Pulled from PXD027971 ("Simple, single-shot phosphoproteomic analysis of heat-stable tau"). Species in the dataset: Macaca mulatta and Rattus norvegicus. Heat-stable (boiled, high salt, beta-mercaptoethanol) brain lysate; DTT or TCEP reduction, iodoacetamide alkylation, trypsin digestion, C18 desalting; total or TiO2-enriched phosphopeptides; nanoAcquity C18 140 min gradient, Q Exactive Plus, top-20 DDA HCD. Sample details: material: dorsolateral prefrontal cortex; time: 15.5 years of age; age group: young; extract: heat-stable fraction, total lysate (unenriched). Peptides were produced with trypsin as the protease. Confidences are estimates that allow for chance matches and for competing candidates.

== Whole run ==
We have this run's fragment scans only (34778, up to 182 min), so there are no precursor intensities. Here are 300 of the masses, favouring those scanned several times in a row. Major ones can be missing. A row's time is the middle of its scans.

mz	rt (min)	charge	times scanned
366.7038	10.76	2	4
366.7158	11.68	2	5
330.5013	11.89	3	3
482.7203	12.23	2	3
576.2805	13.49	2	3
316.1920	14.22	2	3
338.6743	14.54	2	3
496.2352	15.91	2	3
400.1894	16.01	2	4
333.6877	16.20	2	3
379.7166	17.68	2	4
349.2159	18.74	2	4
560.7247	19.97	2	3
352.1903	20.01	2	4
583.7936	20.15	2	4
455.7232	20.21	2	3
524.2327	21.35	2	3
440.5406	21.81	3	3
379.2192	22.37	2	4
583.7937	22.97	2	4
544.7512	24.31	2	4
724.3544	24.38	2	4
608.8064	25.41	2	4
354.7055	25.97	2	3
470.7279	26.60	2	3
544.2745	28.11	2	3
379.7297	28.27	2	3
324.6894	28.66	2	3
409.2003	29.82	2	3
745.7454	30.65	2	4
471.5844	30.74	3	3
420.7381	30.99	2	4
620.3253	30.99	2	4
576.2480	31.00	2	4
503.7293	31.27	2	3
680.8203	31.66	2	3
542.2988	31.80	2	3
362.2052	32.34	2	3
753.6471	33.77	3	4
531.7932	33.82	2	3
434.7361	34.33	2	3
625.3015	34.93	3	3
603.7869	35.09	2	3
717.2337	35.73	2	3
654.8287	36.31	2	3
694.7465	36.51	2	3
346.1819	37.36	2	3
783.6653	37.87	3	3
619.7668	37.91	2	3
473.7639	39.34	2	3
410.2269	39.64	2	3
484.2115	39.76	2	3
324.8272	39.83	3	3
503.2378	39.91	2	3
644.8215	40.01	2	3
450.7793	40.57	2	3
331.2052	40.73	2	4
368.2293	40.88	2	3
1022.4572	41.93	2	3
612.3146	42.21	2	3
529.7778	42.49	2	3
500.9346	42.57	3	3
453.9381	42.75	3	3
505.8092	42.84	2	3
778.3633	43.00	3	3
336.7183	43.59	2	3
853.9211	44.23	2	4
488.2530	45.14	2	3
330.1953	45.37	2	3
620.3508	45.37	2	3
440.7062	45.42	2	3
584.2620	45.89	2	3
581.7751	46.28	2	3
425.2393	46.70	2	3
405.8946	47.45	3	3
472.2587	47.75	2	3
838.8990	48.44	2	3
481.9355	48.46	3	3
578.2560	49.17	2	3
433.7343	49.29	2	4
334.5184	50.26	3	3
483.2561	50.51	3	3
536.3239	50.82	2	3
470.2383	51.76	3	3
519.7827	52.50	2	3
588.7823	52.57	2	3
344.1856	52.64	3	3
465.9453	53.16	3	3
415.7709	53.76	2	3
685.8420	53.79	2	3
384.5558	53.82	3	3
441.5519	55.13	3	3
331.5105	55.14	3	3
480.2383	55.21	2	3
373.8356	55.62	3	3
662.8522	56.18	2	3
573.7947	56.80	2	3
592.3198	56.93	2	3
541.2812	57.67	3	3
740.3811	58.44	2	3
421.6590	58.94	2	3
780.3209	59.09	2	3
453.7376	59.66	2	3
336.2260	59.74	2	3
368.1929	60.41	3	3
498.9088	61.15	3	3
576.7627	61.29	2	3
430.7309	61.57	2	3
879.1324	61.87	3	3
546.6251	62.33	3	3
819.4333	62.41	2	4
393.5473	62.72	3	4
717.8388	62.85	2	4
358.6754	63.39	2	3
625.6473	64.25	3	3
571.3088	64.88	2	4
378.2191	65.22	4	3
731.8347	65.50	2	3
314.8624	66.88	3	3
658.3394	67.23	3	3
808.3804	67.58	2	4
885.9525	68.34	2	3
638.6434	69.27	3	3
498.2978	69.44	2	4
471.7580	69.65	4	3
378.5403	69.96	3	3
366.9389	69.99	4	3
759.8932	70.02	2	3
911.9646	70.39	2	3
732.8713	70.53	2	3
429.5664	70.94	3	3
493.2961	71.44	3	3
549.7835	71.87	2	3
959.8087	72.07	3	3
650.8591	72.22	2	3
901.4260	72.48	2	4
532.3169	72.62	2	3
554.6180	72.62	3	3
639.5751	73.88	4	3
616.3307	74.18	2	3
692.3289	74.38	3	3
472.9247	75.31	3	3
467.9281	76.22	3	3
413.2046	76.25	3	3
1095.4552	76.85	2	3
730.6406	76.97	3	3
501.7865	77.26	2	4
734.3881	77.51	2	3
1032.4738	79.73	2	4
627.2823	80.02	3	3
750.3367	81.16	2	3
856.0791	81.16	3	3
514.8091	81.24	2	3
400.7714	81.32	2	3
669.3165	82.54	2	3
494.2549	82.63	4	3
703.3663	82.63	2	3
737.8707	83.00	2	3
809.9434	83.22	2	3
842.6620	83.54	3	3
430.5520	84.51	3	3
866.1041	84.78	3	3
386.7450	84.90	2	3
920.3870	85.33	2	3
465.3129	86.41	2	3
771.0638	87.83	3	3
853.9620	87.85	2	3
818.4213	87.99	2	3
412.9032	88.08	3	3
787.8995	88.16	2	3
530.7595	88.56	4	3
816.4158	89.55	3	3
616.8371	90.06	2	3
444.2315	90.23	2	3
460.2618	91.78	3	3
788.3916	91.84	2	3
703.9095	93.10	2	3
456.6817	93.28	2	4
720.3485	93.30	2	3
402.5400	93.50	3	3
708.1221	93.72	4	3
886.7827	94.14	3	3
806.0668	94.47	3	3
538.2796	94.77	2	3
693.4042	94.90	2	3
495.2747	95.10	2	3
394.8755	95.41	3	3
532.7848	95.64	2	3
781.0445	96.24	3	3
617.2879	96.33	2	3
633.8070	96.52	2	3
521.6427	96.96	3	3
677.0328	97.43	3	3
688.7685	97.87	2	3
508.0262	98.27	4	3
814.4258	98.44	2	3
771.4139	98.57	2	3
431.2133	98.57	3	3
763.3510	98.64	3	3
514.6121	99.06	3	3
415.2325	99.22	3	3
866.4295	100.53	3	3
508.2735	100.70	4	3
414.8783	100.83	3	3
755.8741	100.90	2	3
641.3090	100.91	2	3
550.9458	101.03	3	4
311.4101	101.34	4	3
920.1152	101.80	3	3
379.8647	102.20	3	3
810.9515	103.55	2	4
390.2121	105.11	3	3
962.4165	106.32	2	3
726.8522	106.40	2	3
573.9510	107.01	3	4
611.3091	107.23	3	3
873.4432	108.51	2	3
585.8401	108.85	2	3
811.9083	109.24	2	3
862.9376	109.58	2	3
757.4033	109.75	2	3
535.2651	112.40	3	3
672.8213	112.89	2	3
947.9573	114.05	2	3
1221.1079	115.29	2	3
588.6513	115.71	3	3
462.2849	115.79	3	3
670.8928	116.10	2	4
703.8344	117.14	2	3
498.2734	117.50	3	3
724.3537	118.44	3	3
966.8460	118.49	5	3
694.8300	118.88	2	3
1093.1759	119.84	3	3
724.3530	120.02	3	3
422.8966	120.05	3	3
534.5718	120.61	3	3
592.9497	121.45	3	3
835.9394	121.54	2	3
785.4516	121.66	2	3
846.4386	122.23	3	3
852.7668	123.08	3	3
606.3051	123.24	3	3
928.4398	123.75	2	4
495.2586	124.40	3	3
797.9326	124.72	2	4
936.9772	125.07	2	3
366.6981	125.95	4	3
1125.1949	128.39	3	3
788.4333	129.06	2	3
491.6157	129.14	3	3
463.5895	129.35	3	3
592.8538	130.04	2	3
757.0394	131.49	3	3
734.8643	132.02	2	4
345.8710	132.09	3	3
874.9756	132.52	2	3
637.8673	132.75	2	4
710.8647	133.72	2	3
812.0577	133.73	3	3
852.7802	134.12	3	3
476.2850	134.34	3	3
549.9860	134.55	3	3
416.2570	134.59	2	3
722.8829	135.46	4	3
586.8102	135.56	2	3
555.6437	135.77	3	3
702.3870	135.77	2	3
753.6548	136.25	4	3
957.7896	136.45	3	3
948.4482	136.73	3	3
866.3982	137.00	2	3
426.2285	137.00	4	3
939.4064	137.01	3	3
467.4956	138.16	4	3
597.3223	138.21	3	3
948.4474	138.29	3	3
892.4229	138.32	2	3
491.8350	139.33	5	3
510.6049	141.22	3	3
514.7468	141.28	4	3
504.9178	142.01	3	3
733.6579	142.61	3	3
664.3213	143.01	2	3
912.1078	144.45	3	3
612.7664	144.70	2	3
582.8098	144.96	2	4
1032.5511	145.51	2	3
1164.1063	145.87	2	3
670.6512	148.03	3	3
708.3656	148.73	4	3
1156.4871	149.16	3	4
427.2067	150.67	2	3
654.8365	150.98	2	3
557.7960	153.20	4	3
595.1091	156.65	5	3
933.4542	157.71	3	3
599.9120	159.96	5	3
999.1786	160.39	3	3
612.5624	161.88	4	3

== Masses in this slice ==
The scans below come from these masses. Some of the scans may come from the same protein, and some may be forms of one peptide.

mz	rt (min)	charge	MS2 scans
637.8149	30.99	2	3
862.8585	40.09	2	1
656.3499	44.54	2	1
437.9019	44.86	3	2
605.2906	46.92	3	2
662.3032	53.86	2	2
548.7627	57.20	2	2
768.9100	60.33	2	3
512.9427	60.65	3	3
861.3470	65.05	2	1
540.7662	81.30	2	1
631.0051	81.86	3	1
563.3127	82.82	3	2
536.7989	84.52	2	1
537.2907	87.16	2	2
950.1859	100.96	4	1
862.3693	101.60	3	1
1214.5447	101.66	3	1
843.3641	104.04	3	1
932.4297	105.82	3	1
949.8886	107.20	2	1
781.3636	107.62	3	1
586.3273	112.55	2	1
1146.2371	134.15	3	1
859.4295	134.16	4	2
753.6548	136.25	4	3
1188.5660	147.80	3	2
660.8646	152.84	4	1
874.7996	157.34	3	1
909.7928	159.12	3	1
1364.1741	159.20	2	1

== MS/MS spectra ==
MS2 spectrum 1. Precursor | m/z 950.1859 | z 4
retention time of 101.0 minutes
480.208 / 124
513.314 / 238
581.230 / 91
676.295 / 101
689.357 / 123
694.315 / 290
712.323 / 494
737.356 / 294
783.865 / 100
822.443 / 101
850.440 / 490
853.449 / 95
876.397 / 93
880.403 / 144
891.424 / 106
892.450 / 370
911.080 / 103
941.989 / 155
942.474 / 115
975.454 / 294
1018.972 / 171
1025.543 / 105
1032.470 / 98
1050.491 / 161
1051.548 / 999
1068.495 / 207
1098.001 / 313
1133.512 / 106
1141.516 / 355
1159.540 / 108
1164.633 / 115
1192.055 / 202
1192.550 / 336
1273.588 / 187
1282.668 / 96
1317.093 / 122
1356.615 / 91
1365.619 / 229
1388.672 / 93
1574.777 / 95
ID: GEHSSTLPASTPSYTSGTSPTSLSSLEEDSDSSPSRR
ID confidence: 90%
Lower-ranked matches: -
From: Bassoon presynaptic cytomatrix protein (BSN, F7G7A7)
Fragment annotation: y(6) 689.357; y(8) +SD 891.424; y(16)++ 876.397; y(18)++ +PT 975.454; y(19)++ +S 1018.972; y(21)++ +GT 1098.001; y(22)++ +S 1141.516; y(23)++ +T 1192.055; y(24)++ +Y 1273.588; y(25)++ +S 1317.093; y(26)++ +P 1365.619; b(7) 712.323; b(9) +PA 880.403; b(11) +ST 1068.495; y(26)-H2O++ 1356.615; b(6)-H2O 581.230; b(7)-H2O 694.315; b(11)-H2O 1050.491; y(23)++ isotope 1192.550

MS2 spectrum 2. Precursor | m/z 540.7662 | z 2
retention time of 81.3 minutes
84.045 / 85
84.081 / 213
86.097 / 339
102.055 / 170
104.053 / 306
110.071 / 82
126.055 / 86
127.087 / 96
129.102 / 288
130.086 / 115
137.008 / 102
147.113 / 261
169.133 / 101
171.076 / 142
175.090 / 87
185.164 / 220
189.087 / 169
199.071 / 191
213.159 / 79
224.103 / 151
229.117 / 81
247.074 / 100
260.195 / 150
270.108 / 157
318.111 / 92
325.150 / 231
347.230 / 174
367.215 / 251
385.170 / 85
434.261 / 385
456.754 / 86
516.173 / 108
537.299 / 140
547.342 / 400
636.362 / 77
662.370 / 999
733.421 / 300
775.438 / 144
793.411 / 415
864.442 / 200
ID: ESAMDLSSLK
ID confidence: 99%
Lower-ranked matches: -
From: Bassoon presynaptic cytomatrix protein (BSN, F7G7A7)
Fragment annotation: y(1) +K 147.113; y(2) +L 260.195; y(3) +S 347.230; y(4) +S 434.261; y(5) +L 547.342; y(6) +D 662.370; y(7) +M 793.411; y(8) +A 864.442; y(1)-H2O 129.102; y(1)-NH3 130.086; b(2)-H2O 199.071; b(3)-H2O 270.108; b(5)-H2O 516.173; a(1) 102.055; a(2) 189.087; int(DL) 229.117; int(MD) 247.074; int(AMD) 318.111; Imm-E-H2O 84.045; Imm-K-NH3 84.081; Imm-L/I 86.097; Imm-M 104.053

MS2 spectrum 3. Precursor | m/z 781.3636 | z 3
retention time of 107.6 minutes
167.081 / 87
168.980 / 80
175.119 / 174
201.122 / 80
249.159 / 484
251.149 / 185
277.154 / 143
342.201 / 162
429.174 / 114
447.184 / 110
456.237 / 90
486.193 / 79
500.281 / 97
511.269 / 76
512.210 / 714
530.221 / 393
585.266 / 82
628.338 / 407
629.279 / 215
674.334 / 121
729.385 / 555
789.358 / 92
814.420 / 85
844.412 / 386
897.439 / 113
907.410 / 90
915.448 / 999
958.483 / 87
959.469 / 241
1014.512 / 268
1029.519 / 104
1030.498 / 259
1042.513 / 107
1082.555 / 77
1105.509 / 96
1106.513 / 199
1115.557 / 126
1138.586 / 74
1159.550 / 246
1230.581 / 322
ID: LYSSMSDTNLAEAGLN[+0.9840]YHAQR
ID confidence: 90%
Lower-ranked matches: -
From: Bassoon presynaptic cytomatrix protein (BSN, F7G7A7)
Fragment annotation: y(1) +R 175.119; y(4) +HAQ 511.269; y(5) +Y 674.334; y(6) +N[+0.9840] 789.358; y(8) +GL 959.469; y(9) +A 1030.498; y(10) +E 1159.550; y(11) +A 1230.581; b(2) +LY 277.154; a(2) 249.159

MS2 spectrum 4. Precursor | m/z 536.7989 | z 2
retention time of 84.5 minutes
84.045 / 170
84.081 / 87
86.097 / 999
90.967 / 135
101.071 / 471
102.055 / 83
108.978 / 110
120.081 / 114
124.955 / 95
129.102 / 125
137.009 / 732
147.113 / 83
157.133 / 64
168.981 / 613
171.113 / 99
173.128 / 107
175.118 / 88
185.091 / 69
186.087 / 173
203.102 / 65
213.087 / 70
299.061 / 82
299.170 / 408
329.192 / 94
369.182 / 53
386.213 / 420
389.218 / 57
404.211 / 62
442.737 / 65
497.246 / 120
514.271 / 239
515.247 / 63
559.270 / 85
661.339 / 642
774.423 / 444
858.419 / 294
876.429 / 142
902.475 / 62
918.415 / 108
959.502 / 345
ID: IGQLFQGPGR
ID confidence: 99%
Lower-ranked matches: -
From: Bassoon presynaptic cytomatrix protein (BSN, F7G7A7)
Fragment annotation: y(1) +R 175.118; y(3) +PG 329.192; y(4) +G 386.213; y(5) +Q 514.271; y(6) +F 661.339; y(7) +L 774.423; y(8) +Q 902.475; y(9) +G 959.502; b(2) +IG 171.113; b(3) +Q 299.170; y(5)-NH3 497.246; int(GQ) 186.087; int(QLF) 389.218; Imm-Q-NH3 84.045; Imm-L/I 86.097; Imm-Q 101.071; Imm-F 120.081

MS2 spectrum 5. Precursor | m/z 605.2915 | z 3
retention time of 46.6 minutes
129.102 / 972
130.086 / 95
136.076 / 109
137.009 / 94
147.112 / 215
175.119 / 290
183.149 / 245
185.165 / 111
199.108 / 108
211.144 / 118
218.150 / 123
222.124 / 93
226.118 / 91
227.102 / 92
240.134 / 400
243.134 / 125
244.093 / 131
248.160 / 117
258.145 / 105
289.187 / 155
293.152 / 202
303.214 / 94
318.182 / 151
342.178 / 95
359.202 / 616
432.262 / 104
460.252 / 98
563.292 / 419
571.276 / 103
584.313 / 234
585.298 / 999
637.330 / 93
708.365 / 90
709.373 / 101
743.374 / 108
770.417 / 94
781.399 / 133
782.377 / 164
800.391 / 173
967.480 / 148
ID: EKPLSASDGEGGTPQ[+0.9840]PSR
ID confidence: 90%
Lower-ranked matches: -
From: Bassoon presynaptic cytomatrix protein (BSN, F7G7A7)
Fragment annotation: y(1) +R 175.119; y(3) +PS 359.202; y(5) +PQ[+0.9840] 585.298; y(5)++ 293.152; y(7) +GT 743.374; y(8) +G 800.391; b(2) +EK 258.145; y(3)-NH3 342.178; y(8)-H2O 782.377; b(2)-H2O 240.134; int(GEG) 244.093

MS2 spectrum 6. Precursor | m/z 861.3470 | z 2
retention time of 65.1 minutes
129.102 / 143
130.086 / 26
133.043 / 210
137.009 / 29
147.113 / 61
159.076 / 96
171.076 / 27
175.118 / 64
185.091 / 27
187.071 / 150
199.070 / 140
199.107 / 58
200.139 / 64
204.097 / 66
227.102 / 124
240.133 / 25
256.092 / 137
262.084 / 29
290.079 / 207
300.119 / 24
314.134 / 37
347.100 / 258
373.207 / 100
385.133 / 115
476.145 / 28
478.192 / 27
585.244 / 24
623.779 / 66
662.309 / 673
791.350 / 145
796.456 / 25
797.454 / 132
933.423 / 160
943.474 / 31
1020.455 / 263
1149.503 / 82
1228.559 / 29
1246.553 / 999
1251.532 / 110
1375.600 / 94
ID: DAC[+57.0215]EPESAAEPC[+57.0215]MVR
ID confidence: 99%
Lower-ranked matches: -
From: Bassoon presynaptic cytomatrix protein (BSN, F7G7A7)
Fragment annotation: y(1) +R 175.118; y(5) 662.309; y(6) +E 791.350; y(8) +AA 933.423; y(9) +S 1020.455; y(10) +E 1149.503; y(11) +P 1246.553; y(11)++ 623.779; y(12) +E 1375.600; b(2) +DA 187.071; b(3) +C[+57.0215] 347.100; b(4) +E 476.145; a(2) 159.076; int(EP-CO) 199.107; int(EP) 227.102; int(C[+57.0215]E-CO) 262.084; int(C[+57.0215]E) 290.079; int(PES) 314.134; Imm-C(cam) 133.043

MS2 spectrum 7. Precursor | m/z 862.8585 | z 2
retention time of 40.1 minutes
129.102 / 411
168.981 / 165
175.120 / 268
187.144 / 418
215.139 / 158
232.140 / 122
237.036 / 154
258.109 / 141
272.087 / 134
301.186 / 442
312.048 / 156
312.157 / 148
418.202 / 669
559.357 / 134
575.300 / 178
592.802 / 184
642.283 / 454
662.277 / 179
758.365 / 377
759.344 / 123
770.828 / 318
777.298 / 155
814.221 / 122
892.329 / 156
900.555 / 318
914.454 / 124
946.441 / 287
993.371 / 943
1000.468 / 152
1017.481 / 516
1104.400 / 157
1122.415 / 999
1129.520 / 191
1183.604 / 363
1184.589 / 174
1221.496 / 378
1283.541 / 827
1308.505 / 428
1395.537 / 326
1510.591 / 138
ID: ITDSSVQ[+0.9840]TDDEDGEGR
ID confidence: 99%
Lower-ranked matches: -
From: Bassoon presynaptic cytomatrix protein (BSN, F7G7A7)
Fragment annotation: y(1) +R 175.120; y(2) +G 232.140; y(4) +GE 418.202; y(6) +ED 662.277; y(7) +D 777.298; y(8) +D 892.329; y(9) +T 993.371; y(10) +Q[+0.9840] 1122.415; y(11) +V 1221.496; y(12) +S 1308.505; y(13) +S 1395.537; y(14) +D 1510.591; b(2) +IT 215.139; y(10)-H2O 1104.400; b(3)-H2O 312.157; a(2) 187.144

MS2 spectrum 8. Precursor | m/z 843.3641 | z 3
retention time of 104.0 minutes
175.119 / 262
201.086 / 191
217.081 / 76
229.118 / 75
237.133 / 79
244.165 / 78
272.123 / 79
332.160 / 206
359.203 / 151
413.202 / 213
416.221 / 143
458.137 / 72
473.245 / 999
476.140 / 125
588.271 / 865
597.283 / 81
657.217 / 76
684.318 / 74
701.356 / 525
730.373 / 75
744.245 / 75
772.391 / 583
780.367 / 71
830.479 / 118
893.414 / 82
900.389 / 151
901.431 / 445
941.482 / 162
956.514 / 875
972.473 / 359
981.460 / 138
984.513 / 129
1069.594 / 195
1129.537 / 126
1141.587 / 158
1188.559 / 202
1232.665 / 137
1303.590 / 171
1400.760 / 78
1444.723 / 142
ID: SSCSEYSPSPSLDSEAEALDGGPSR
ID confidence: 99%
Lower-ranked matches: -
From: Bassoon presynaptic cytomatrix protein (BSN, F7G7A7)
Fragment annotation: y(1) +R 175.119; y(3) +PS 359.203; y(4) +G 416.221; y(5) +G 473.245; y(6) +D 588.271; y(7) +L 701.356; y(8) +A 772.391; y(9) +E 901.431; y(10) +A 972.473; y(12) +SE 1188.559; b(6) 657.217; b(7) +S 744.245; b(5)-H2O 476.140; int(EA) 201.086; int(SE) 217.081; int(LD) 229.118; int(SPS) 272.123; int(PSLD) 413.202; int(PSPSLD) 597.283

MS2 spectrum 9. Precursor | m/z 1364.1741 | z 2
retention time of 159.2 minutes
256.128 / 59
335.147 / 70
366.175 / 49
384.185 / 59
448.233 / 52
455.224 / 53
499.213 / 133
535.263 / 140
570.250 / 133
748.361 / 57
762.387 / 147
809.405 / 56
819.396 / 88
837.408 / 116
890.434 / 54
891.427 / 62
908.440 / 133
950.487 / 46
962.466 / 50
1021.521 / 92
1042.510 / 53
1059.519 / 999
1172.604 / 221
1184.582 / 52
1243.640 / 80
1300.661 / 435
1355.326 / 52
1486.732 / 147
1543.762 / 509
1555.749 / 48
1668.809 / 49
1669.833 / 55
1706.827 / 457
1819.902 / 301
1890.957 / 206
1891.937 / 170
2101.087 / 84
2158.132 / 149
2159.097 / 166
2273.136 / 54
ID: APSAGADGPLALYGWGALPAENISLC[+57.0215]R
ID confidence: 90%
Lower-ranked matches: -
From: Bassoon presynaptic cytomatrix protein (BSN, F7G7A7)
Fragment annotation: y(2) +C[+57.0215]R 335.147; y(3) +L 448.233; y(4) +S 535.263; y(6) +NI 762.387; y(7) +E 891.427; y(8) +A 962.466; y(9) +P 1059.519; y(10) +L 1172.604; y(11) +A 1243.640; y(12) +G 1300.661; y(13) +W 1486.732; y(14) +G 1543.762; y(15) +Y 1706.827; y(16) +L 1819.902; y(17) +A 1890.957; y(19) +PL 2101.087; y(20) +G 2158.132; y(21) +D 2273.136; b(3) +APS 256.128; b(5) +AG 384.185; b(6) +A 455.224; b(7) +D 570.250; b(10) +GPL 837.408; b(11) +A 908.440; b(12) +L 1021.521; b(13) +Y 1184.582; b(17) 1555.749; b(18) +L 1668.809; b(5)-H2O 366.175; b(10)-H2O 819.396; b(11)-H2O 890.434; int(PSAGAD) 499.213

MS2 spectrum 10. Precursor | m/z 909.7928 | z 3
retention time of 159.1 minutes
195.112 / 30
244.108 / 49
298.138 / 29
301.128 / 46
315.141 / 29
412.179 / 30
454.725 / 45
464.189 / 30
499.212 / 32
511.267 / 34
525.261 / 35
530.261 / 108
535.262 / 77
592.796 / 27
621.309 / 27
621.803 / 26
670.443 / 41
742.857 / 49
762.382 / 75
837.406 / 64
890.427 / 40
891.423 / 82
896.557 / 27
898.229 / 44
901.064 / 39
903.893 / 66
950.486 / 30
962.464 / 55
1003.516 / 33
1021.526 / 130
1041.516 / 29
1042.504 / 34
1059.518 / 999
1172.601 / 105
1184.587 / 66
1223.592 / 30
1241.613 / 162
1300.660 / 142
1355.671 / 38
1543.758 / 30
The same neutral mass as scan 9, at another charge and at about the same time. Shared peaks include scan 9's y(4), y(6), y(7), y(8), y(9), y(10), y(12) and y(14).
ID: APSAGADGPLALYGWGALPAENISLC[+57.0215]R
ID confidence: 90%
Lower-ranked matches: -
From: Bassoon presynaptic cytomatrix protein (BSN, F7G7A7)
Fragment annotation: y(4) 535.262; y(6) +NI 762.382; y(7) +E 891.423; y(8) +A 962.464; y(9) +P 1059.518; y(9)++ 530.261; y(10) +L 1172.601; y(12) +GA 1300.660; y(14) +GW 1543.758; b(10) 837.406; b(12) +AL 1021.526; b(13) +Y 1184.587; b(14) +G 1241.613; y(9)-H2O 1041.516; y(9)-NH3 1042.504; b(11)-H2O 890.427; b(12)-H2O 1003.516; b(14)-H2O 1223.592; int(GW) 244.108; int(PAE) 298.138; int(GWG) 301.128; int(WGA) 315.141; int(PAEN) 412.179; int(YGWG) 464.189; int(PSAGAD) 499.212; int(PAENI) 525.261

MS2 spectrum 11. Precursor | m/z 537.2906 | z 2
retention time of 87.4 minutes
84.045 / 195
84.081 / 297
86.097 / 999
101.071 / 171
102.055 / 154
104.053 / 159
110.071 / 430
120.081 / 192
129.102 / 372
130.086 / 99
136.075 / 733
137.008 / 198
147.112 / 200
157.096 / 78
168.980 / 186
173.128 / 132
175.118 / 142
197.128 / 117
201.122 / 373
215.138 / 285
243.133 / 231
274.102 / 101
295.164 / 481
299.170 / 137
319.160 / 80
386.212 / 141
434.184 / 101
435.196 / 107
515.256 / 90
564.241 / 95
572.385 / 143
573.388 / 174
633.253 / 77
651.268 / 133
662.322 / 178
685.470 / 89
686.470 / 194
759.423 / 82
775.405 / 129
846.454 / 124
Relative to scan 4, this peptide measures about 0.98 Da heavier. Recurring here: that scan's b(3), y(1) and y(4). Shifted by that mass: that scan's y(5) to 515.256, y(6) to 662.322, y(7) to 775.405.
ID: IGQLFQ[+0.9840]GPGR
ID confidence: 90%
Lower-ranked matches: -
From: Bassoon presynaptic cytomatrix protein (BSN, F7G7A7)
Fragment annotation: y(1) +R 175.118; y(4) +GPG 386.212; y(5) +Q[+0.9840] 515.256; y(6) +F 662.322; y(7) +L 775.405; b(3) +IGQ 299.170; Imm-Q-NH3 84.045; Imm-L/I 86.097; Imm-Q 101.071; Imm-F 120.081

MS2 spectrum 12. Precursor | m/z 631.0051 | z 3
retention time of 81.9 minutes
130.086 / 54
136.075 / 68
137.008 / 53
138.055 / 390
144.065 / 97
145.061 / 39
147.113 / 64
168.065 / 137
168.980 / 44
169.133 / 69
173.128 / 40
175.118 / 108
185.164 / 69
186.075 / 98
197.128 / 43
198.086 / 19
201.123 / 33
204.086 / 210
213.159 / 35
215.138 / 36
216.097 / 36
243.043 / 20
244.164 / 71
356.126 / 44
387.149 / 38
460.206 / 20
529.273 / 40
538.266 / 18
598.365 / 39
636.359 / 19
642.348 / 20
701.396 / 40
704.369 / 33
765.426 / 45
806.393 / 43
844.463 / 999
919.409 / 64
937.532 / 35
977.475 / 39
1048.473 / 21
ID: AS[+203.0794]GAGGPPRPEIPVGAVR
ID confidence: 90%
Lower-ranked matches: -
From: Bassoon presynaptic cytomatrix protein (BSN, F7G7A7)
Fragment annotation: y(1) +R 175.118; y(6) 598.365; y(9) +PEI 937.532; y(14)++ 701.396; y(16)++ +GA 765.426; b(3) +ASG 216.097; b(11) 977.475; b(3)-H2O 198.086; oxonium HexNAc fragment 138.055; oxonium HexNAc fragment 144.065; oxonium HexNAc-2H2O 168.065; oxonium HexNAc-H2O 186.075; oxonium HexNAc 204.086; Y0++ 844.463; int(SG) 145.061; int(PV-CO) 169.133; int(PV) 197.128

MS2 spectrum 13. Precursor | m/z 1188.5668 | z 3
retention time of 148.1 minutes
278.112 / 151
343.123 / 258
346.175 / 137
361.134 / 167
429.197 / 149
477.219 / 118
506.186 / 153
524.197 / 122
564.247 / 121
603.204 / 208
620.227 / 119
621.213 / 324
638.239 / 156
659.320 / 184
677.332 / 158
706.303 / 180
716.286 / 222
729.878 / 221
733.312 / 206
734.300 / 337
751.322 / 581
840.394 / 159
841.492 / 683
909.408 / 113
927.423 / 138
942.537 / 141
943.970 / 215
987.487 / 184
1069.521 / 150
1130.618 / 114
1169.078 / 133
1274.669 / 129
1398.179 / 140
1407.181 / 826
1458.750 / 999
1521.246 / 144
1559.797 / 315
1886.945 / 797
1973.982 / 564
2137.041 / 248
ID: SGSEYNLPTFMSLYSPTETPSGSSTTPSSGRPLK
ID confidence: 90%
Lower-ranked matches: -
From: Bassoon presynaptic cytomatrix protein (BSN, F7G7A7)
Fragment annotation: y(8) 841.492; y(9) +T 942.537; y(11) +ST 1130.618; y(13) +GS 1274.669; y(15) +PS 1458.750; y(15)++ 729.878; y(16) +T 1559.797; y(19) +PTE 1886.945; y(19)++ 943.970; y(20) +S 1973.982; y(20)++ 987.487; y(21) +Y 2137.041; y(23)++ +SL 1169.078; y(27)++ 1407.181; b(4) 361.134; b(5) +Y 524.197; b(6) +N 638.239; b(7) +L 751.322; y(27)-H2O++ 1398.179; b(4)-H2O 343.123; b(5)-H2O 506.186; b(6)-H2O 620.227; b(6)-NH3 621.213; b(7)-H2O 733.312; b(7)-NH3 734.300; int(YN) 278.112; int(PTF) 346.175; int(PTET) 429.197; int(PTFM) 477.219; int(PTFMS) 564.247; int(PTFMSL) 677.332

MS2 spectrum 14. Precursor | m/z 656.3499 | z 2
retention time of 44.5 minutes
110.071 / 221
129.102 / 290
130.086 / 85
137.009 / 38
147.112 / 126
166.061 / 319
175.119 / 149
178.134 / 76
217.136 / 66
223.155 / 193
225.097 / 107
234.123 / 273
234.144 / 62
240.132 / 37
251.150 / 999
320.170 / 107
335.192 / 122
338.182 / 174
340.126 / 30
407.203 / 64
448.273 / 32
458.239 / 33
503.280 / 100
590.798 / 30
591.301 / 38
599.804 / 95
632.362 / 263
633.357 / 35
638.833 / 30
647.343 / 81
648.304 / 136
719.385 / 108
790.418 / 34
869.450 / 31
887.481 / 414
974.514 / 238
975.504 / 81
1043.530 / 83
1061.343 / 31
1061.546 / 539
ID: LHSSPASPSLTSK
ID confidence: 99%
Lower-ranked matches: -
From: Bassoon presynaptic cytomatrix protein (BSN, F7G7A7)
Fragment annotation: y(1) +K 147.112; y(2) +S 234.144; y(3) +T 335.192; y(4) +L 448.273; y(6) +PS 632.362; y(7) +S 719.385; y(9) +PA 887.481; y(10) +S 974.514; y(11) +S 1061.546; y(12)++ +H 599.804; b(2) +LH 251.150; b(3) +S 338.182; y(1)-H2O 129.102; y(1)-NH3 130.086; y(11)-H2O 1043.530; y(12)-H2O++ 590.798; b(3)-H2O 320.170; b(4)-H2O 407.203; a(2) 223.155; precursor-H2O++ 647.343; int(HS) 225.097; Imm-H 110.071; y(12)-H2O++ isotope 591.301

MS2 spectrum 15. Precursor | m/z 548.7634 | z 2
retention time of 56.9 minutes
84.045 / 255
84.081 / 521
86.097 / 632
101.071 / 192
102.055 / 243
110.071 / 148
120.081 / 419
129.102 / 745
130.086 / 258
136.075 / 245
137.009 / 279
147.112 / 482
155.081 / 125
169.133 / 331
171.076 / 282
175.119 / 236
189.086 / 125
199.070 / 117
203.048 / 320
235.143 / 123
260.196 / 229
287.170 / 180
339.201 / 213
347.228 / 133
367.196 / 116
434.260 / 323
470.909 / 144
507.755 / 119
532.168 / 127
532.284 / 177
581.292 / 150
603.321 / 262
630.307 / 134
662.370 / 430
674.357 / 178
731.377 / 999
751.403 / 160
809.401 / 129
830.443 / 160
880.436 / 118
Compared with scan 2, the neutral mass is about 15.99 Da heavier. Recurring here: that scan's y(1), y(2), y(3), y(4) and y(6). Shifted by that mass: scan 2's y(7) to 809.401, y(8) to 880.436.
ID: ESAM[+15.9949]DLSSLK
ID confidence: 99%
Lower-ranked matches: -
From: Bassoon presynaptic cytomatrix protein (BSN, F7G7A7)
Fragment annotation: y(1) +K 147.112; y(2) +L 260.196; y(3) +S 347.228; y(4) +S 434.260; y(6) +DL 662.370; y(7) +M[+15.9949] 809.401; y(8) +A 880.436; y(1)-H2O 129.102; y(1)-NH3 130.086; b(2)-H2O 199.070; b(5)-H2O 532.168; a(1) 102.055; a(2) 189.086; Imm-E-H2O 84.045; Imm-K-NH3 84.081; Imm-L/I 86.097

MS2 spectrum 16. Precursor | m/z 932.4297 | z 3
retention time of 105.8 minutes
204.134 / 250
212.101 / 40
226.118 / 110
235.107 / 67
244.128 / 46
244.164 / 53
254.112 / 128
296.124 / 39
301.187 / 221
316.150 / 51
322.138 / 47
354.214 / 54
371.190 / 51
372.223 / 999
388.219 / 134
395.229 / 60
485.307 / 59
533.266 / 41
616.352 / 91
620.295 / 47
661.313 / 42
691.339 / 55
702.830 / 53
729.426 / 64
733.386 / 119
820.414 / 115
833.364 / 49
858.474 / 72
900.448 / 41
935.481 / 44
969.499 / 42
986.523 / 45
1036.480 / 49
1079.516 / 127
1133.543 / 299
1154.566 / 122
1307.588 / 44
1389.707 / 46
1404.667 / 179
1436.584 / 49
ID: AYSYVASSS[+79.9663]PPLSPSSPSESPTFSPGK selected as M+1
ID confidence: 35%
Lower-ranked matches: AYSYVASSSPPLS[+79.9663]PSSPSESPTFSPGK selected as M+1 20%; AYSY[+79.9663]VASSSPPLSPSSPSESPTFSPGK selected as M+1 10%; AYSYVAS[+79.9663]SSPPLSPSSPSESPTFSPGK selected as M+1 10%
The site of the modification is ambiguous.
From: Bassoon presynaptic cytomatrix protein (BSN, F7G7A7), if the peptide is right
Fragment annotation, assuming the first: y(2) +GK 204.134; y(3) +P 301.187; y(4) +S 388.219; y(7) +PTF 733.386; y(8) +S 820.414; y(10) +SE 1036.480; y(11) +P 1133.543; y(13) +SS 1307.588; y(14) +P 1404.667; y(14)++ 702.830; b(2) +AY 235.107; b(3) +S 322.138; y(4)-NH3 371.190; int(PPLS) 395.229

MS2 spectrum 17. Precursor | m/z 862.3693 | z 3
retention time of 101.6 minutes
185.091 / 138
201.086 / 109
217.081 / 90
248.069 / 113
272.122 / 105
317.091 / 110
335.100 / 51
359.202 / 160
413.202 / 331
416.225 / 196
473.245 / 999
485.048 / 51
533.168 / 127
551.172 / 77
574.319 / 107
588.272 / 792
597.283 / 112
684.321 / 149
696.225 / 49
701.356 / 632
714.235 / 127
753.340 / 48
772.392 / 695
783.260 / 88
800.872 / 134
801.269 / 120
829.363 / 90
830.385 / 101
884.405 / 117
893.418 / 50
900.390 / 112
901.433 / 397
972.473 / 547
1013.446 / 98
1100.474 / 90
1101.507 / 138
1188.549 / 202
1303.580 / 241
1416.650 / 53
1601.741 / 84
Against scan 8, this peptide measures about 57.02 Da heavier. Recurring here: scan 8's y(4), y(5), y(6), y(7), y(8), y(9), y(10) and y(12). Shifted by that mass: that scan's b(6) to 714.235, b(7) to 801.269.
ID: SSC[+57.0215]SEYSPSPSLDSEAEALDGGPSR
ID confidence: 99%
Lower-ranked matches: -
From: Bassoon presynaptic cytomatrix protein (BSN, F7G7A7)
Fragment annotation: y(3) +PSR 359.202; y(4) +G 416.225; y(5) +G 473.245; y(6) +D 588.272; y(7) +L 701.356; y(8) +A 772.392; y(9) +E 901.433; y(10) +A 972.473; y(11) +E 1101.507; y(12) +S 1188.549; y(13) +D 1303.580; y(14) +L 1416.650; y(16)++ +PS 800.872; b(3) +SSC[+57.0215] 335.100; b(5) +SE 551.172; b(6) +Y 714.235; b(7) +S 801.269; y(7)-NH3 684.321; y(9)-NH3 884.405; b(3)-H2O 317.091; b(5)-H2O 533.168; b(6)-H2O 696.225; b(7)-H2O 783.260; int(SP) 185.091; int(EA) 201.086; int(SE) 217.081; int(SC[+57.0215]) 248.069; int(SPS) 272.122; int(PSLD) 413.202; int(PSPSLD) 597.283

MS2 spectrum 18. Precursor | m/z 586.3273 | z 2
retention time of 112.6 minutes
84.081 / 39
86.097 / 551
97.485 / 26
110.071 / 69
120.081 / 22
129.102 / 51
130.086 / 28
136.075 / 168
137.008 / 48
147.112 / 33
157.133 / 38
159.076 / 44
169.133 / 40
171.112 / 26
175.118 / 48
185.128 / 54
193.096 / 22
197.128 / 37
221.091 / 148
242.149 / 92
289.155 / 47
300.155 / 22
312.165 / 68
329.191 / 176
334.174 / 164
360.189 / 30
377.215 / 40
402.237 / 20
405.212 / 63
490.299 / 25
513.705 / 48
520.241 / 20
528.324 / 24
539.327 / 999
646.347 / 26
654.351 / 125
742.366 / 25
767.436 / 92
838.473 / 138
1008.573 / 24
ID: YGLALDPIPGR
ID confidence: 99%
Lower-ranked matches: -
From: Bassoon presynaptic cytomatrix protein (BSN, F7G7A7)
Fragment annotation: y(1) +R 175.118; y(3) +PG 329.191; y(5) +PI 539.327; y(6) +D 654.351; y(7) +L 767.436; y(8) +A 838.473; y(10) +GL 1008.573; b(2) +YG 221.091; b(3) +L 334.174; b(4) +A 405.212; y(3)-NH3 312.165; a(2) 193.096; a(4) 377.215; int(LA-CO) 157.133; int(GL) 171.112; int(LA) 185.128; int(GLA) 242.149; int(ALD) 300.155; Imm-L/I 86.097; Imm-Y 136.075

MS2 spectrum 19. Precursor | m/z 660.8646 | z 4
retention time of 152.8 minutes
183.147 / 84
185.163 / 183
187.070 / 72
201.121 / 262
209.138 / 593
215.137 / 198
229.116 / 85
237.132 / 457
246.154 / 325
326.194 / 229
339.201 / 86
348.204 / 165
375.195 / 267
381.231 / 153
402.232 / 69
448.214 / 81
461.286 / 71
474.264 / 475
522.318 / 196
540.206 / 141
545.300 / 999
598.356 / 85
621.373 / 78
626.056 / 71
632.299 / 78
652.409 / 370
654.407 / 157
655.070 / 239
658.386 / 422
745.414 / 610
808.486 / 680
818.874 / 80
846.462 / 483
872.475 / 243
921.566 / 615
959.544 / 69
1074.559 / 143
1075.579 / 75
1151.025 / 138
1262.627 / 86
ID: TAVKPTPIILTDQGMDLTSLAVEAR
ID confidence: 99%
Lower-ranked matches: -
From: Bassoon presynaptic cytomatrix protein (BSN, F7G7A7)
Fragment annotation: y(2) +AR 246.154; y(3) +E 375.195; y(4) +V 474.264; y(5) +A 545.300; y(6) +L 658.386; y(7) +S 745.414; y(8) +T 846.462; y(9) +L 959.544; y(10) +D 1074.559; y(12) +GM 1262.627; b(6) 598.356; b(7)++ +P 348.204; b(8) +I 808.486; b(9) +I 921.566; b(9)++ 461.286; b(7)-H2O++ 339.201; b(21)-NH3++ 1075.579; int(SL) 201.121; int(LT) 215.137; int(DL) 229.116

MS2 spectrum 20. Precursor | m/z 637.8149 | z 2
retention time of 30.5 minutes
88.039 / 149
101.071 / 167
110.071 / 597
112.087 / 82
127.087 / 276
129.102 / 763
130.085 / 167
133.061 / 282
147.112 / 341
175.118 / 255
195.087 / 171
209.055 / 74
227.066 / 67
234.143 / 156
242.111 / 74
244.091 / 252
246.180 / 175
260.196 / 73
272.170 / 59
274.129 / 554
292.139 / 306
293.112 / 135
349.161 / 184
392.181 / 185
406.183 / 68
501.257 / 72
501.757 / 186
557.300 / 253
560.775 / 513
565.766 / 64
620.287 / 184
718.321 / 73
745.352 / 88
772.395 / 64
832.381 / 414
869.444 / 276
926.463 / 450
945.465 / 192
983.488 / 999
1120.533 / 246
ID: GPHGGPSQPTSPR
ID confidence: 99%
Lower-ranked matches: -
From: Bassoon presynaptic cytomatrix protein (BSN, F7G7A7)
Fragment annotation: y(1) +R 175.118; y(2) +P 272.170; y(5) +PTS 557.300; y(7) +SQ 772.395; y(8) +P 869.444; y(9) +G 926.463; y(10) +G 983.488; y(11) +H 1120.533; y(11)++ 560.775; b(3) +GPH 292.139; b(4) +G 349.161; b(5) +G 406.183; b(8) +PSQ 718.321; b(3)-H2O 274.129; a(2) 127.087; int(HG) 195.087; int(GPS) 242.111; Imm-Q 101.071; Imm-H 110.071; Imm-R-NH3 112.087

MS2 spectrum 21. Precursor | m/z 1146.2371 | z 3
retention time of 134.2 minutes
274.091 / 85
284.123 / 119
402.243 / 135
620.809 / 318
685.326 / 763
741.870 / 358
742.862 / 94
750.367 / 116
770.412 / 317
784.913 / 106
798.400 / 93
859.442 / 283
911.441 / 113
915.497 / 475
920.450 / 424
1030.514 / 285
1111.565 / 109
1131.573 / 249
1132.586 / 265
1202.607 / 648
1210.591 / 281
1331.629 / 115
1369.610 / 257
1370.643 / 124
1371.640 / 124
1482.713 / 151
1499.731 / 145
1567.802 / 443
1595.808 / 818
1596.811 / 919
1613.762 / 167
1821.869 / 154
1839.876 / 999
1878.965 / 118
ID: RLPHNATTGYEELLPEGGPAEATDGSGALQGGLR selected as M+2
ID confidence: 90%
Lower-ranked matches: -
From: Bassoon presynaptic cytomatrix protein (BSN, F7G7A7)
Fragment annotation: y(4) 402.243; y(10) 915.497; y(11) +D 1030.514; y(12) +T 1131.573; y(13) +A 1202.607; y(14) +E 1331.629; y(16) +PA 1499.731; y(16)++ 750.367; y(18) +GG 1613.762; y(20) +PE 1839.876; y(20)++ 920.450; b(10) 1111.565; b(11)++ +E 620.809; b(12)++ +E 685.326; b(13) +L 1482.713; b(13)++ 741.870; b(14) +L 1595.808; b(14)++ 798.400; b(17) +PEG 1878.965; y(20)-H2O 1821.869; y(20)-H2O++ 911.441; int(PEG) 284.123; y(12) isotope 1132.586; b(14) isotope 1596.811

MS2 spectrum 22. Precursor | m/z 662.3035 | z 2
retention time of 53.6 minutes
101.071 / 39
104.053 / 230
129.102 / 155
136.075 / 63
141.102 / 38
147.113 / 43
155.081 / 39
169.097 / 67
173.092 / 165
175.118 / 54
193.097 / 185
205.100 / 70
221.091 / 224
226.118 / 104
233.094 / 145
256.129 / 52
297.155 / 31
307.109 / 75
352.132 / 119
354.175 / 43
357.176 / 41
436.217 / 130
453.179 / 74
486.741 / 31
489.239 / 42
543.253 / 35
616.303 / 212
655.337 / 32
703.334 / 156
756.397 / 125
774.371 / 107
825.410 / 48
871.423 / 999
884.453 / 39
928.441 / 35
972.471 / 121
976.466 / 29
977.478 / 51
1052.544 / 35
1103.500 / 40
ID: GYMTPASPAGSER
ID confidence: 99%
Lower-ranked matches: -
From: Bassoon presynaptic cytomatrix protein (BSN, F7G7A7)
Fragment annotation: y(1) +R 175.118; y(6) 616.303; y(7) +S 703.334; y(8) +A 774.371; y(9) +P 871.423; y(9)++ 436.217; y(10) +T 972.471; y(10)++ 486.741; b(2) +GY 221.091; b(3) +M 352.132; b(4) +T 453.179; y(11)-H2O++ 543.253; a(2) 193.097; int(PA-CO) 141.102; int(PA) 169.097; int(MT-CO) 205.100; int(PAG) 226.118; int(MT) 233.094; int(PAS) 256.129; int(TPAS) 357.176; Imm-M 104.053; Imm-Y 136.075

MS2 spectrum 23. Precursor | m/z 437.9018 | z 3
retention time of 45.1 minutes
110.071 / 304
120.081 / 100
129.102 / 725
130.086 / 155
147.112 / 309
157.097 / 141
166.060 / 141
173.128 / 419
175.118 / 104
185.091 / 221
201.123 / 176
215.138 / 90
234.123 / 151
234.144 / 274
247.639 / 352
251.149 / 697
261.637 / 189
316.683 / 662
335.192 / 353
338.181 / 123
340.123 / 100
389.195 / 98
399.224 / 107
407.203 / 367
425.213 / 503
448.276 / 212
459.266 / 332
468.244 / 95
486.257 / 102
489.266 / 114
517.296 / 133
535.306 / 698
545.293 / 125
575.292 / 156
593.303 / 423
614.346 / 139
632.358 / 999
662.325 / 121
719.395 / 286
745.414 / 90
The same neutral mass as scan 14, in a different charge state. Recurring here: that scan's b(2), b(3), y(1), y(2), y(3), y(4), y(6) and y(7).
ID: LHSSPASPSLTSK
ID confidence: 99%
Lower-ranked matches: -
From: Bassoon presynaptic cytomatrix protein (BSN, F7G7A7)
Fragment annotation: y(1) +K 147.112; y(2) +S 234.144; y(3) +T 335.192; y(4) +L 448.276; y(5) +S 535.306; y(6) +P 632.358; y(6)++ 316.683; y(7) +S 719.395; b(2) +LH 251.149; b(3) +S 338.181; b(4) +S 425.213; b(5)++ +P 261.637; b(6) +A 593.303; b(8)++ +SP 389.195; y(1)-H2O 129.102; y(1)-NH3 130.086; y(5)-H2O 517.296; y(6)-H2O 614.346; b(4)-H2O 407.203; b(6)-H2O 575.292; b(7)-H2O 662.325; int(SP-CO) 157.097; int(SL-CO) 173.128; int(SP) 185.091; int(SL) 201.123; int(LT) 215.138; int(PSLT) 399.224; int(PSLTS) 486.257; Imm-H 110.071

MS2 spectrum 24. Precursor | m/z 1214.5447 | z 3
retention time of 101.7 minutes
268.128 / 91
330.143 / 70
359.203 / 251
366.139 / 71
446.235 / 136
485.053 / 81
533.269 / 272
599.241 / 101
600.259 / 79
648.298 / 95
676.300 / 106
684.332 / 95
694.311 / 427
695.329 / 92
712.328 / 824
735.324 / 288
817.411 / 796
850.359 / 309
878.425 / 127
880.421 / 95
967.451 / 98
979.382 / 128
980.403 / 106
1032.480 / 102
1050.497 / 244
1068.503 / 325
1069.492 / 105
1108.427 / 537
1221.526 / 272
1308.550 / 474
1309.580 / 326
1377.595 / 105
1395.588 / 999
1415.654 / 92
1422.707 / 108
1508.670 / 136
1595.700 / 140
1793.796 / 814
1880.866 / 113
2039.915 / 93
Against scan 1, the neutral mass is about 156.10 Da lighter. The peaks in common include that scan's b(7), b(9) and b(11). Moved by the same mass: scan 1's y(8) to 735.324 (y(7) here).
ID: GEHSSTLPASTPSYTSGTSPTSLSSLEEDSDSSPSR
ID confidence: 99%
Lower-ranked matches: -
From: Bassoon presynaptic cytomatrix protein (BSN, F7G7A7)
Fragment annotation: y(3) +PSR 359.203; y(4) +S 446.235; y(5) +S 533.269; y(6) +D 648.298; y(7) +S 735.324; y(8) +D 850.359; y(9) +E 979.382; y(10) +E 1108.427; y(11) +L 1221.526; y(12) +S 1308.550; y(13) +S 1395.588; y(14) +L 1508.670; y(15) +S 1595.700; y(17) +PT 1793.796; y(18) +S 1880.866; b(6) 599.241; b(7) +L 712.328; b(9) +PA 880.421; b(10) +S 967.451; b(11) +T 1068.503; b(14) +PSY 1415.654; y(13)-H2O 1377.595; b(7)-H2O 694.311; b(11)-H2O 1050.497; a(7) 684.332

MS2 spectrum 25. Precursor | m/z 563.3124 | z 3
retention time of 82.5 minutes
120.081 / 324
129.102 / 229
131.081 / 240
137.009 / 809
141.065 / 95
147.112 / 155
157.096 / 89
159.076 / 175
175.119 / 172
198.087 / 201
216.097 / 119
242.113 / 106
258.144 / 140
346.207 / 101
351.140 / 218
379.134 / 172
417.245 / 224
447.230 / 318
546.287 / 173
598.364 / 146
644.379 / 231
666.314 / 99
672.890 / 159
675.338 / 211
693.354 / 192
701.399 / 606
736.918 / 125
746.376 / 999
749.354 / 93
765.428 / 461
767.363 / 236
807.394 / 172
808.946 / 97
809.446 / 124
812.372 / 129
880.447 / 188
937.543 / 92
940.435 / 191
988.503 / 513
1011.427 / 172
ID: ASGAGGPPRPEIPVGAVR
ID confidence: 99%
Lower-ranked matches: -
From: Bassoon presynaptic cytomatrix protein (BSN, F7G7A7)
Fragment annotation: y(1) +R 175.119; y(6) 598.364; y(9) +PEI 937.543; y(12)++ +PPR 644.379; y(13)++ +G 672.890; y(14)++ +G 701.399; y(15)++ +A 736.918; y(16)++ +G 765.428; y(17)++ +S 808.946; b(2) +AS 159.076; b(3) +G 216.097; b(2)-H2O 141.065; b(3)-H2O 198.087; a(2) 131.081; y(17)++ isotope 809.446
Looks chimeric with: ASTSRYTLNFEAAQK, 3+, precursor 562.95. Ions: y(1) 147.112; y(3) 346.207; y(4) 417.245; y(5) 546.287; b(6) 666.314; y(6) 693.354; b(7) 767.363; y(7) 807.394; b(8) 880.447

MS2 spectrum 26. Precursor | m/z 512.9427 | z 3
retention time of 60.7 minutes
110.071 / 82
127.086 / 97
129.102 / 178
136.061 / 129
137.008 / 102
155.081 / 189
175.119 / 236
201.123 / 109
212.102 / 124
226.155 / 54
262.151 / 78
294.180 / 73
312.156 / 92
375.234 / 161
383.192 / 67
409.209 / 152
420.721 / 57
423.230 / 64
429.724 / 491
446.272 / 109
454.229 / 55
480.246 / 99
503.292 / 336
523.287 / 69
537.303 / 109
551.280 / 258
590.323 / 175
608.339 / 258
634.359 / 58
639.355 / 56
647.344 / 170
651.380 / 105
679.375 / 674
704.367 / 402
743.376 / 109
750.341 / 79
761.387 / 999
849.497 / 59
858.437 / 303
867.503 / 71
ID: KPPVDAAPGGGSGALSR
ID confidence: 99%
Lower-ranked matches: -
From: Bassoon presynaptic cytomatrix protein (BSN, F7G7A7)
Fragment annotation: y(1) +R 175.119; y(2) +S 262.151; y(3) +L 375.234; y(4) +A 446.272; y(5) +G 503.292; y(6) +S 590.323; y(7) +G 647.344; y(8) +G 704.367; y(9) +G 761.387; y(10) +P 858.437; y(10)++ 429.724; b(2) +KP 226.155; b(5) +PVD 537.303; b(6) +A 608.339; b(7) +A 679.375; y(9)-H2O 743.376; y(10)-H2O++ 420.721; a(7) 651.380; int(PG-CO) 127.086; int(PG) 155.081; int(LS) 201.123; int(PGG) 212.102; int(PPV) 294.180; int(PVD) 312.156; int(PVDA) 383.192; int(PPVD) 409.209; int(PVDAA) 454.229; int(PPVDA) 480.246; int(PPVDAA) 551.280

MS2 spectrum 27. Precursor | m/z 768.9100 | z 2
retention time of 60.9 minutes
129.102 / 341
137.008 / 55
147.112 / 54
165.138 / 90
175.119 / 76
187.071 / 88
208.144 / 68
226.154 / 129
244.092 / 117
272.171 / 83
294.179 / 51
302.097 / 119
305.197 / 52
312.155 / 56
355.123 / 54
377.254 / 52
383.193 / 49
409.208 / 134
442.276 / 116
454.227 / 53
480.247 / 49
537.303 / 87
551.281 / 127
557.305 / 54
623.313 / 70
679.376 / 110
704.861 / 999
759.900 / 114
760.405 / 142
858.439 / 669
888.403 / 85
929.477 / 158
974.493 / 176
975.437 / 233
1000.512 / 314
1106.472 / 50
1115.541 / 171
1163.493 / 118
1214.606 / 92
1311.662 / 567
Same neutral mass as scan 26, at another charge and at about the same time. Recurring here: that scan's b(2), b(5), b(7), y(1) and y(10).
ID: KPPVDAAPGGGSGALSR
ID confidence: 99%
Lower-ranked matches: -
From: Bassoon presynaptic cytomatrix protein (BSN, F7G7A7)
Fragment annotation: y(1) +R 175.119; y(10) 858.439; y(11) +A 929.477; y(12) +A 1000.512; y(13) +D 1115.541; y(14) +V 1214.606; y(15) +P 1311.662; y(16)++ +P 704.861; b(2) +KP 226.154; b(5) +PVD 537.303; b(7) +AA 679.376; b(2)-H2O 208.144; b(3)-H2O 305.197; precursor-H2O++ 759.900; int(DA) 187.071; int(PPV) 294.179; int(PVD) 312.155; int(PVDA) 383.193; int(PPVD) 409.208; int(PVDAA) 454.227; int(PPVDA) 480.247; int(PPVDAA) 551.281; precursor-H2O++ isotope 760.405

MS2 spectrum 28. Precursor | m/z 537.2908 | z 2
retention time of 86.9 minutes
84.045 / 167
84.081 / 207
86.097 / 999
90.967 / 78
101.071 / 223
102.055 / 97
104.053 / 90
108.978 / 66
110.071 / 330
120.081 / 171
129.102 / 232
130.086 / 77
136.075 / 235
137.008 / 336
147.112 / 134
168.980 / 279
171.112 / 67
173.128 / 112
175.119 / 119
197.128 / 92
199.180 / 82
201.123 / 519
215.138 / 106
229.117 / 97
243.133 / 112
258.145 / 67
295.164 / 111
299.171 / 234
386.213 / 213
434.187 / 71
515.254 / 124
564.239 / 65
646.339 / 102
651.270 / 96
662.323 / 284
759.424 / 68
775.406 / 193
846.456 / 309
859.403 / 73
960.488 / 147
Same precursor as scan 11. Recurring here: scan 11's b(3), y(1), y(4), y(5), y(6) and y(7).
ID: IGQLFQ[+0.9840]GPGR
ID confidence: 99%
Lower-ranked matches: -
From: Bassoon presynaptic cytomatrix protein (BSN, F7G7A7)
Fragment annotation: y(1) +R 175.119; y(4) +GPG 386.213; y(5) +Q[+0.9840] 515.254; y(6) +F 662.323; y(7) +L 775.406; y(9) +GQ 960.488; b(2) +IG 171.112; b(3) +Q 299.171; Imm-Q-NH3 84.045; Imm-L/I 86.097; Imm-Q 101.071; Imm-F 120.081

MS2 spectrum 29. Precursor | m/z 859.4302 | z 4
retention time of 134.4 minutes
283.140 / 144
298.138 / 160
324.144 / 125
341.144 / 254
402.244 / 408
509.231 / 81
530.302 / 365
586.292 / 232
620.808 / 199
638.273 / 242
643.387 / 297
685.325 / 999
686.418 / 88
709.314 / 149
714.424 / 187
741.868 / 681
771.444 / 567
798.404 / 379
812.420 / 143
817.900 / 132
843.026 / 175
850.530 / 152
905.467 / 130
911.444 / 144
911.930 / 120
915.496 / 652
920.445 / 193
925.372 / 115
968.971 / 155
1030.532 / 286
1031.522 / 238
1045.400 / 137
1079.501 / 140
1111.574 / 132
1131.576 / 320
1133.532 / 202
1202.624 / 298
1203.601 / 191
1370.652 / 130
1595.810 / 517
ID: RLPHNATTGYEELLPEGGPAEATDGSGALQGGLR
ID confidence: 90%
Lower-ranked matches: -
From: Bassoon presynaptic cytomatrix protein (BSN, F7G7A7)
Fragment annotation: y(4) 402.244; y(5) +Q 530.302; y(6) +L 643.387; y(7) +A 714.424; y(8) +G 771.444; y(10) +GS 915.496; y(11) +D 1030.532; y(12) +T 1131.576; y(13) +A 1202.624; y(20)++ 920.445; b(10) 1111.574; b(11)++ +E 620.808; b(12)++ +E 685.325; b(13)++ +L 741.868; b(14) +L 1595.810; b(14)++ 798.404; b(16)++ +PE 911.444; y(20)-NH3++ 911.930; int(GGPA) 283.140; int(PAE) 298.138; int(PEGG) 341.144; int(PEGGPA) 509.231

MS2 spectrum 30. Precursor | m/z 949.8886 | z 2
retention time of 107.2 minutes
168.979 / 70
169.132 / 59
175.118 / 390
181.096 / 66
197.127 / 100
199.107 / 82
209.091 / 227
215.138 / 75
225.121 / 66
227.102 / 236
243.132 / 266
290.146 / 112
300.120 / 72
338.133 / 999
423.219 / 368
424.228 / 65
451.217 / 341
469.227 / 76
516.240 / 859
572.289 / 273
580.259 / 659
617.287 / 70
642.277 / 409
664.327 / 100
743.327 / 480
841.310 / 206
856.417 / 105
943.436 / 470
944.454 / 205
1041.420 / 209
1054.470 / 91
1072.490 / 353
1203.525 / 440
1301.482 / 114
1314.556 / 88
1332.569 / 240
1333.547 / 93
ID: EPELEMESLTGS[+79.9663]PEDR
ID confidence: 90%
Lower-ranked matches: EPELEMESLT[+79.9663]GSPEDR 10%
The site of the modification is ambiguous.
From: Bassoon presynaptic cytomatrix protein (BSN, F7G7A7)
Fragment annotation, assuming the first: y(1) +R 175.118; y(2) +D 290.146; y(4) +PE 516.240; y(7) +TGS[+79.9663] 841.310; y(9) +SL 1041.420; b(2) +EP 227.102; b(4) +EL 469.227; y(6)-H3PO4 642.277; y(7)-H3PO4 743.327; y(8)-H3PO4 856.417; y(9)-H3PO4 943.436; y(10)-H3PO4 1072.490; y(11)-H3PO4 1203.525; y(12)-H3PO4 1332.569; b(2)-H2O 209.091; b(3)-H2O 338.133; b(4)-H2O 451.217; b(5)-H2O 580.259; a(2) 199.107; int(LT-H2O) 197.127; int(LT) 215.138; int(EL-H2O) 225.121; int(EL) 243.132

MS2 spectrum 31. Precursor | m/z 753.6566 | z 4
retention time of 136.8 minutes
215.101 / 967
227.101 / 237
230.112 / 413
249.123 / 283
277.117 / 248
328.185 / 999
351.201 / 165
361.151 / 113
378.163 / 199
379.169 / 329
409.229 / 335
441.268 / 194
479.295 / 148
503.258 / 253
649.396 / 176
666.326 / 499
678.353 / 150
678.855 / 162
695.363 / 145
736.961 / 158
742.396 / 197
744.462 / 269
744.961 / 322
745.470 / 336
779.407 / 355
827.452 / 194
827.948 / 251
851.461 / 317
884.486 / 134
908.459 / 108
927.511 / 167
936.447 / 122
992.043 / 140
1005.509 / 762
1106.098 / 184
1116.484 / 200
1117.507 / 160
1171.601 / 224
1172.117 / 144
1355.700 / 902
ID: DVLITQMGTAQSIGLKPGPVPELGAEPHR
ID confidence: 99%
Lower-ranked matches: -
From: Bassoon presynaptic cytomatrix protein (BSN, F7G7A7)
Fragment annotation: y(3) +PHR 409.229; y(6) +GAE 666.326; y(7) +L 779.407; y(8) +E 908.459; y(9) +P 1005.509; y(9)++ 503.258; y(13) 1355.700; y(13)++ 678.353; y(14)++ +K 742.396; y(16)++ +GL 827.452; y(18)++ +SI 927.511; y(22)++ 1106.098; y(23)++ +M 1171.601; b(2) +DV 215.101; b(3) +L 328.185; b(4) +I 441.268; int(PE) 227.101; int(TQ) 230.112; int(PGPV) 351.201; int(TQM) 361.151; y(13)++ isotope 678.855; y(16)++ isotope 827.948

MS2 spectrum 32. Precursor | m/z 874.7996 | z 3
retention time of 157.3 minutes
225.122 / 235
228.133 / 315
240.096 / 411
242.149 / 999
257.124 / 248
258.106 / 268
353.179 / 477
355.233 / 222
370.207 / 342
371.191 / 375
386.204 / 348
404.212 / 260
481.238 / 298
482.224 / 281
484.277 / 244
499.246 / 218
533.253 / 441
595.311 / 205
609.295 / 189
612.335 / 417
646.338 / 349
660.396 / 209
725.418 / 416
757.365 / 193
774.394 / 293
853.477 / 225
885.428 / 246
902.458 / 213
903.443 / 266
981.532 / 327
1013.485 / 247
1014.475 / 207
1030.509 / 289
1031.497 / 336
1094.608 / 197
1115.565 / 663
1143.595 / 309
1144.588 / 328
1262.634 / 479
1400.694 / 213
ID: LQLEQIQQLQQ[+0.9840]QLQQQLEEQK
ID confidence: 30%
Lower-ranked matches: LQLEQIQQLQQQLQQQLEEQK selected as M+1 25%; LQLEQIQQLQQQ[+0.9840]LQQQLEEQK 20%; LQLEQIQQLQQQLQQ[+0.9840]QLEEQK 10%
From: Bassoon presynaptic cytomatrix protein (BSN, F7G7A7)
Fragment annotation, assuming the first: y(3) +EQK 404.212; y(4) +E 533.253; y(5) +L 646.338; y(6) +Q 774.394; y(7) +Q 902.458; y(8) +Q 1030.509; y(9) +L 1143.595; y(11) +Q[+0.9840]Q 1400.694; b(2) +LQ 242.149; b(3) +L 355.233; b(4) +E 484.277; b(5) +Q 612.335; b(6) +I 725.418; b(7) +Q 853.477; b(8) +Q 981.532; b(9) +L 1094.608; y(3)-H2O 386.204; y(6)-NH3 757.365; y(7)-NH3 885.428; y(8)-NH3 1013.485; b(2)-NH3 225.122; b(5)-NH3 595.311; int(EQ-H2O) 240.096; int(QQ) 257.124; int(EQ) 258.106; int(QLE-H2O) 353.179; int(QIQ) 370.207; int(QLE) 371.191; int(QLEQ) 499.246; y(9) isotope 1144.588

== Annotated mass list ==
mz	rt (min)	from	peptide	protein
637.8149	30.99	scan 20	GPHGGPSQPTSPR	BSN
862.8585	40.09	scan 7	ITDSSVQ[+0.9840]TDDEDGEGR	BSN
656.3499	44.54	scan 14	LHSSPASPSLTSK	BSN
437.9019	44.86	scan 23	LHSSPASPSLTSK	BSN
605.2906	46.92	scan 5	EKPLSASDGEGGTPQ[+0.9840]PSR	BSN
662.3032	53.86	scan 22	GYMTPASPAGSER	BSN
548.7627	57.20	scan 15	ESAM[+15.9949]DLSSLK	BSN
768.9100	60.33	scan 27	KPPVDAAPGGGSGALSR	BSN
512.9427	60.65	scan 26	KPPVDAAPGGGSGALSR	BSN
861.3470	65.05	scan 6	DAC[+57.0215]EPESAAEPC[+57.0215]MVR	BSN
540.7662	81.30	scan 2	ESAMDLSSLK	BSN
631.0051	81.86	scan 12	AS[+203.0794]GAGGPPRPEIPVGAVR	BSN
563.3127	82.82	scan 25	ASGAGGPPRPEIPVGAVR	BSN
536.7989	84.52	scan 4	IGQLFQGPGR	BSN
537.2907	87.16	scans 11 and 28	IGQLFQ[+0.9840]GPGR	BSN
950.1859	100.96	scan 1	GEHSSTLPASTPSYTSGTSPTSLSSLEEDSDSSPSRR	BSN
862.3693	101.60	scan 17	SSC[+57.0215]SEYSPSPSLDSEAEALDGGPSR	BSN
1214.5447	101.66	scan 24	GEHSSTLPASTPSYTSGTSPTSLSSLEEDSDSSPSR	BSN
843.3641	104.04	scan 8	SSCSEYSPSPSLDSEAEALDGGPSR	BSN
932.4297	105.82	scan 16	AYSYVASSS[+79.9663]PPLSPSSPSESPTFSPGK selected as M+1 (only a guess)	BSN, if the peptide is right
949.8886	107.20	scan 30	EPELEMESLTGS[+79.9663]PEDR (site uncertain)	BSN
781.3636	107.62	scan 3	LYSSMSDTNLAEAGLN[+0.9840]YHAQR	BSN
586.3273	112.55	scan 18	YGLALDPIPGR	BSN
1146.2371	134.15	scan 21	RLPHNATTGYEELLPEGGPAEATDGSGALQGGLR selected as M+2	BSN
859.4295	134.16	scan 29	RLPHNATTGYEELLPEGGPAEATDGSGALQGGLR	BSN
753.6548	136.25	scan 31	DVLITQMGTAQSIGLKPGPVPELGAEPHR	BSN
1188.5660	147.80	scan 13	SGSEYNLPTFMSLYSPTETPSGSSTTPSSGRPLK	BSN
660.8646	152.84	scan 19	TAVKPTPIILTDQGMDLTSLAVEAR	BSN
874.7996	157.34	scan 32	LQLEQIQQLQQ[+0.9840]QLQQQLEEQK (modification uncertain)	BSN
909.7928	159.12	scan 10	APSAGADGPLALYGWGALPAENISLC[+57.0215]R	BSN
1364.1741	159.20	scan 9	APSAGADGPLALYGWGALPAENISLC[+57.0215]R	BSN

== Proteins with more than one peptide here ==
- Scans 1, 2, 3, 4, 5, 6, 7, 8, 9, 10, 11, 12, 13, 14, 15, 17, 18, 19, 20, 21, 22, 23, 24, 25, 26, 27, 28, 29, 30, 31 and 32: 22 peptides of Bassoon presynaptic cytomatrix protein (BSN, F7G7A7). These scans cover residues 676-709, 739-754, 757-793, 901-925, 929-962, 990-1002, 1136-1148, 1176-1188, 1231-1248, 1398-1424, 1450-1474, 1476-1486, 1597-1625, 1762-1802, 2072-2089, 2117-2133, 2232-2252, 2346-2360 and 2362-2377 of its 3722 residues. Scan 16 may belong here too.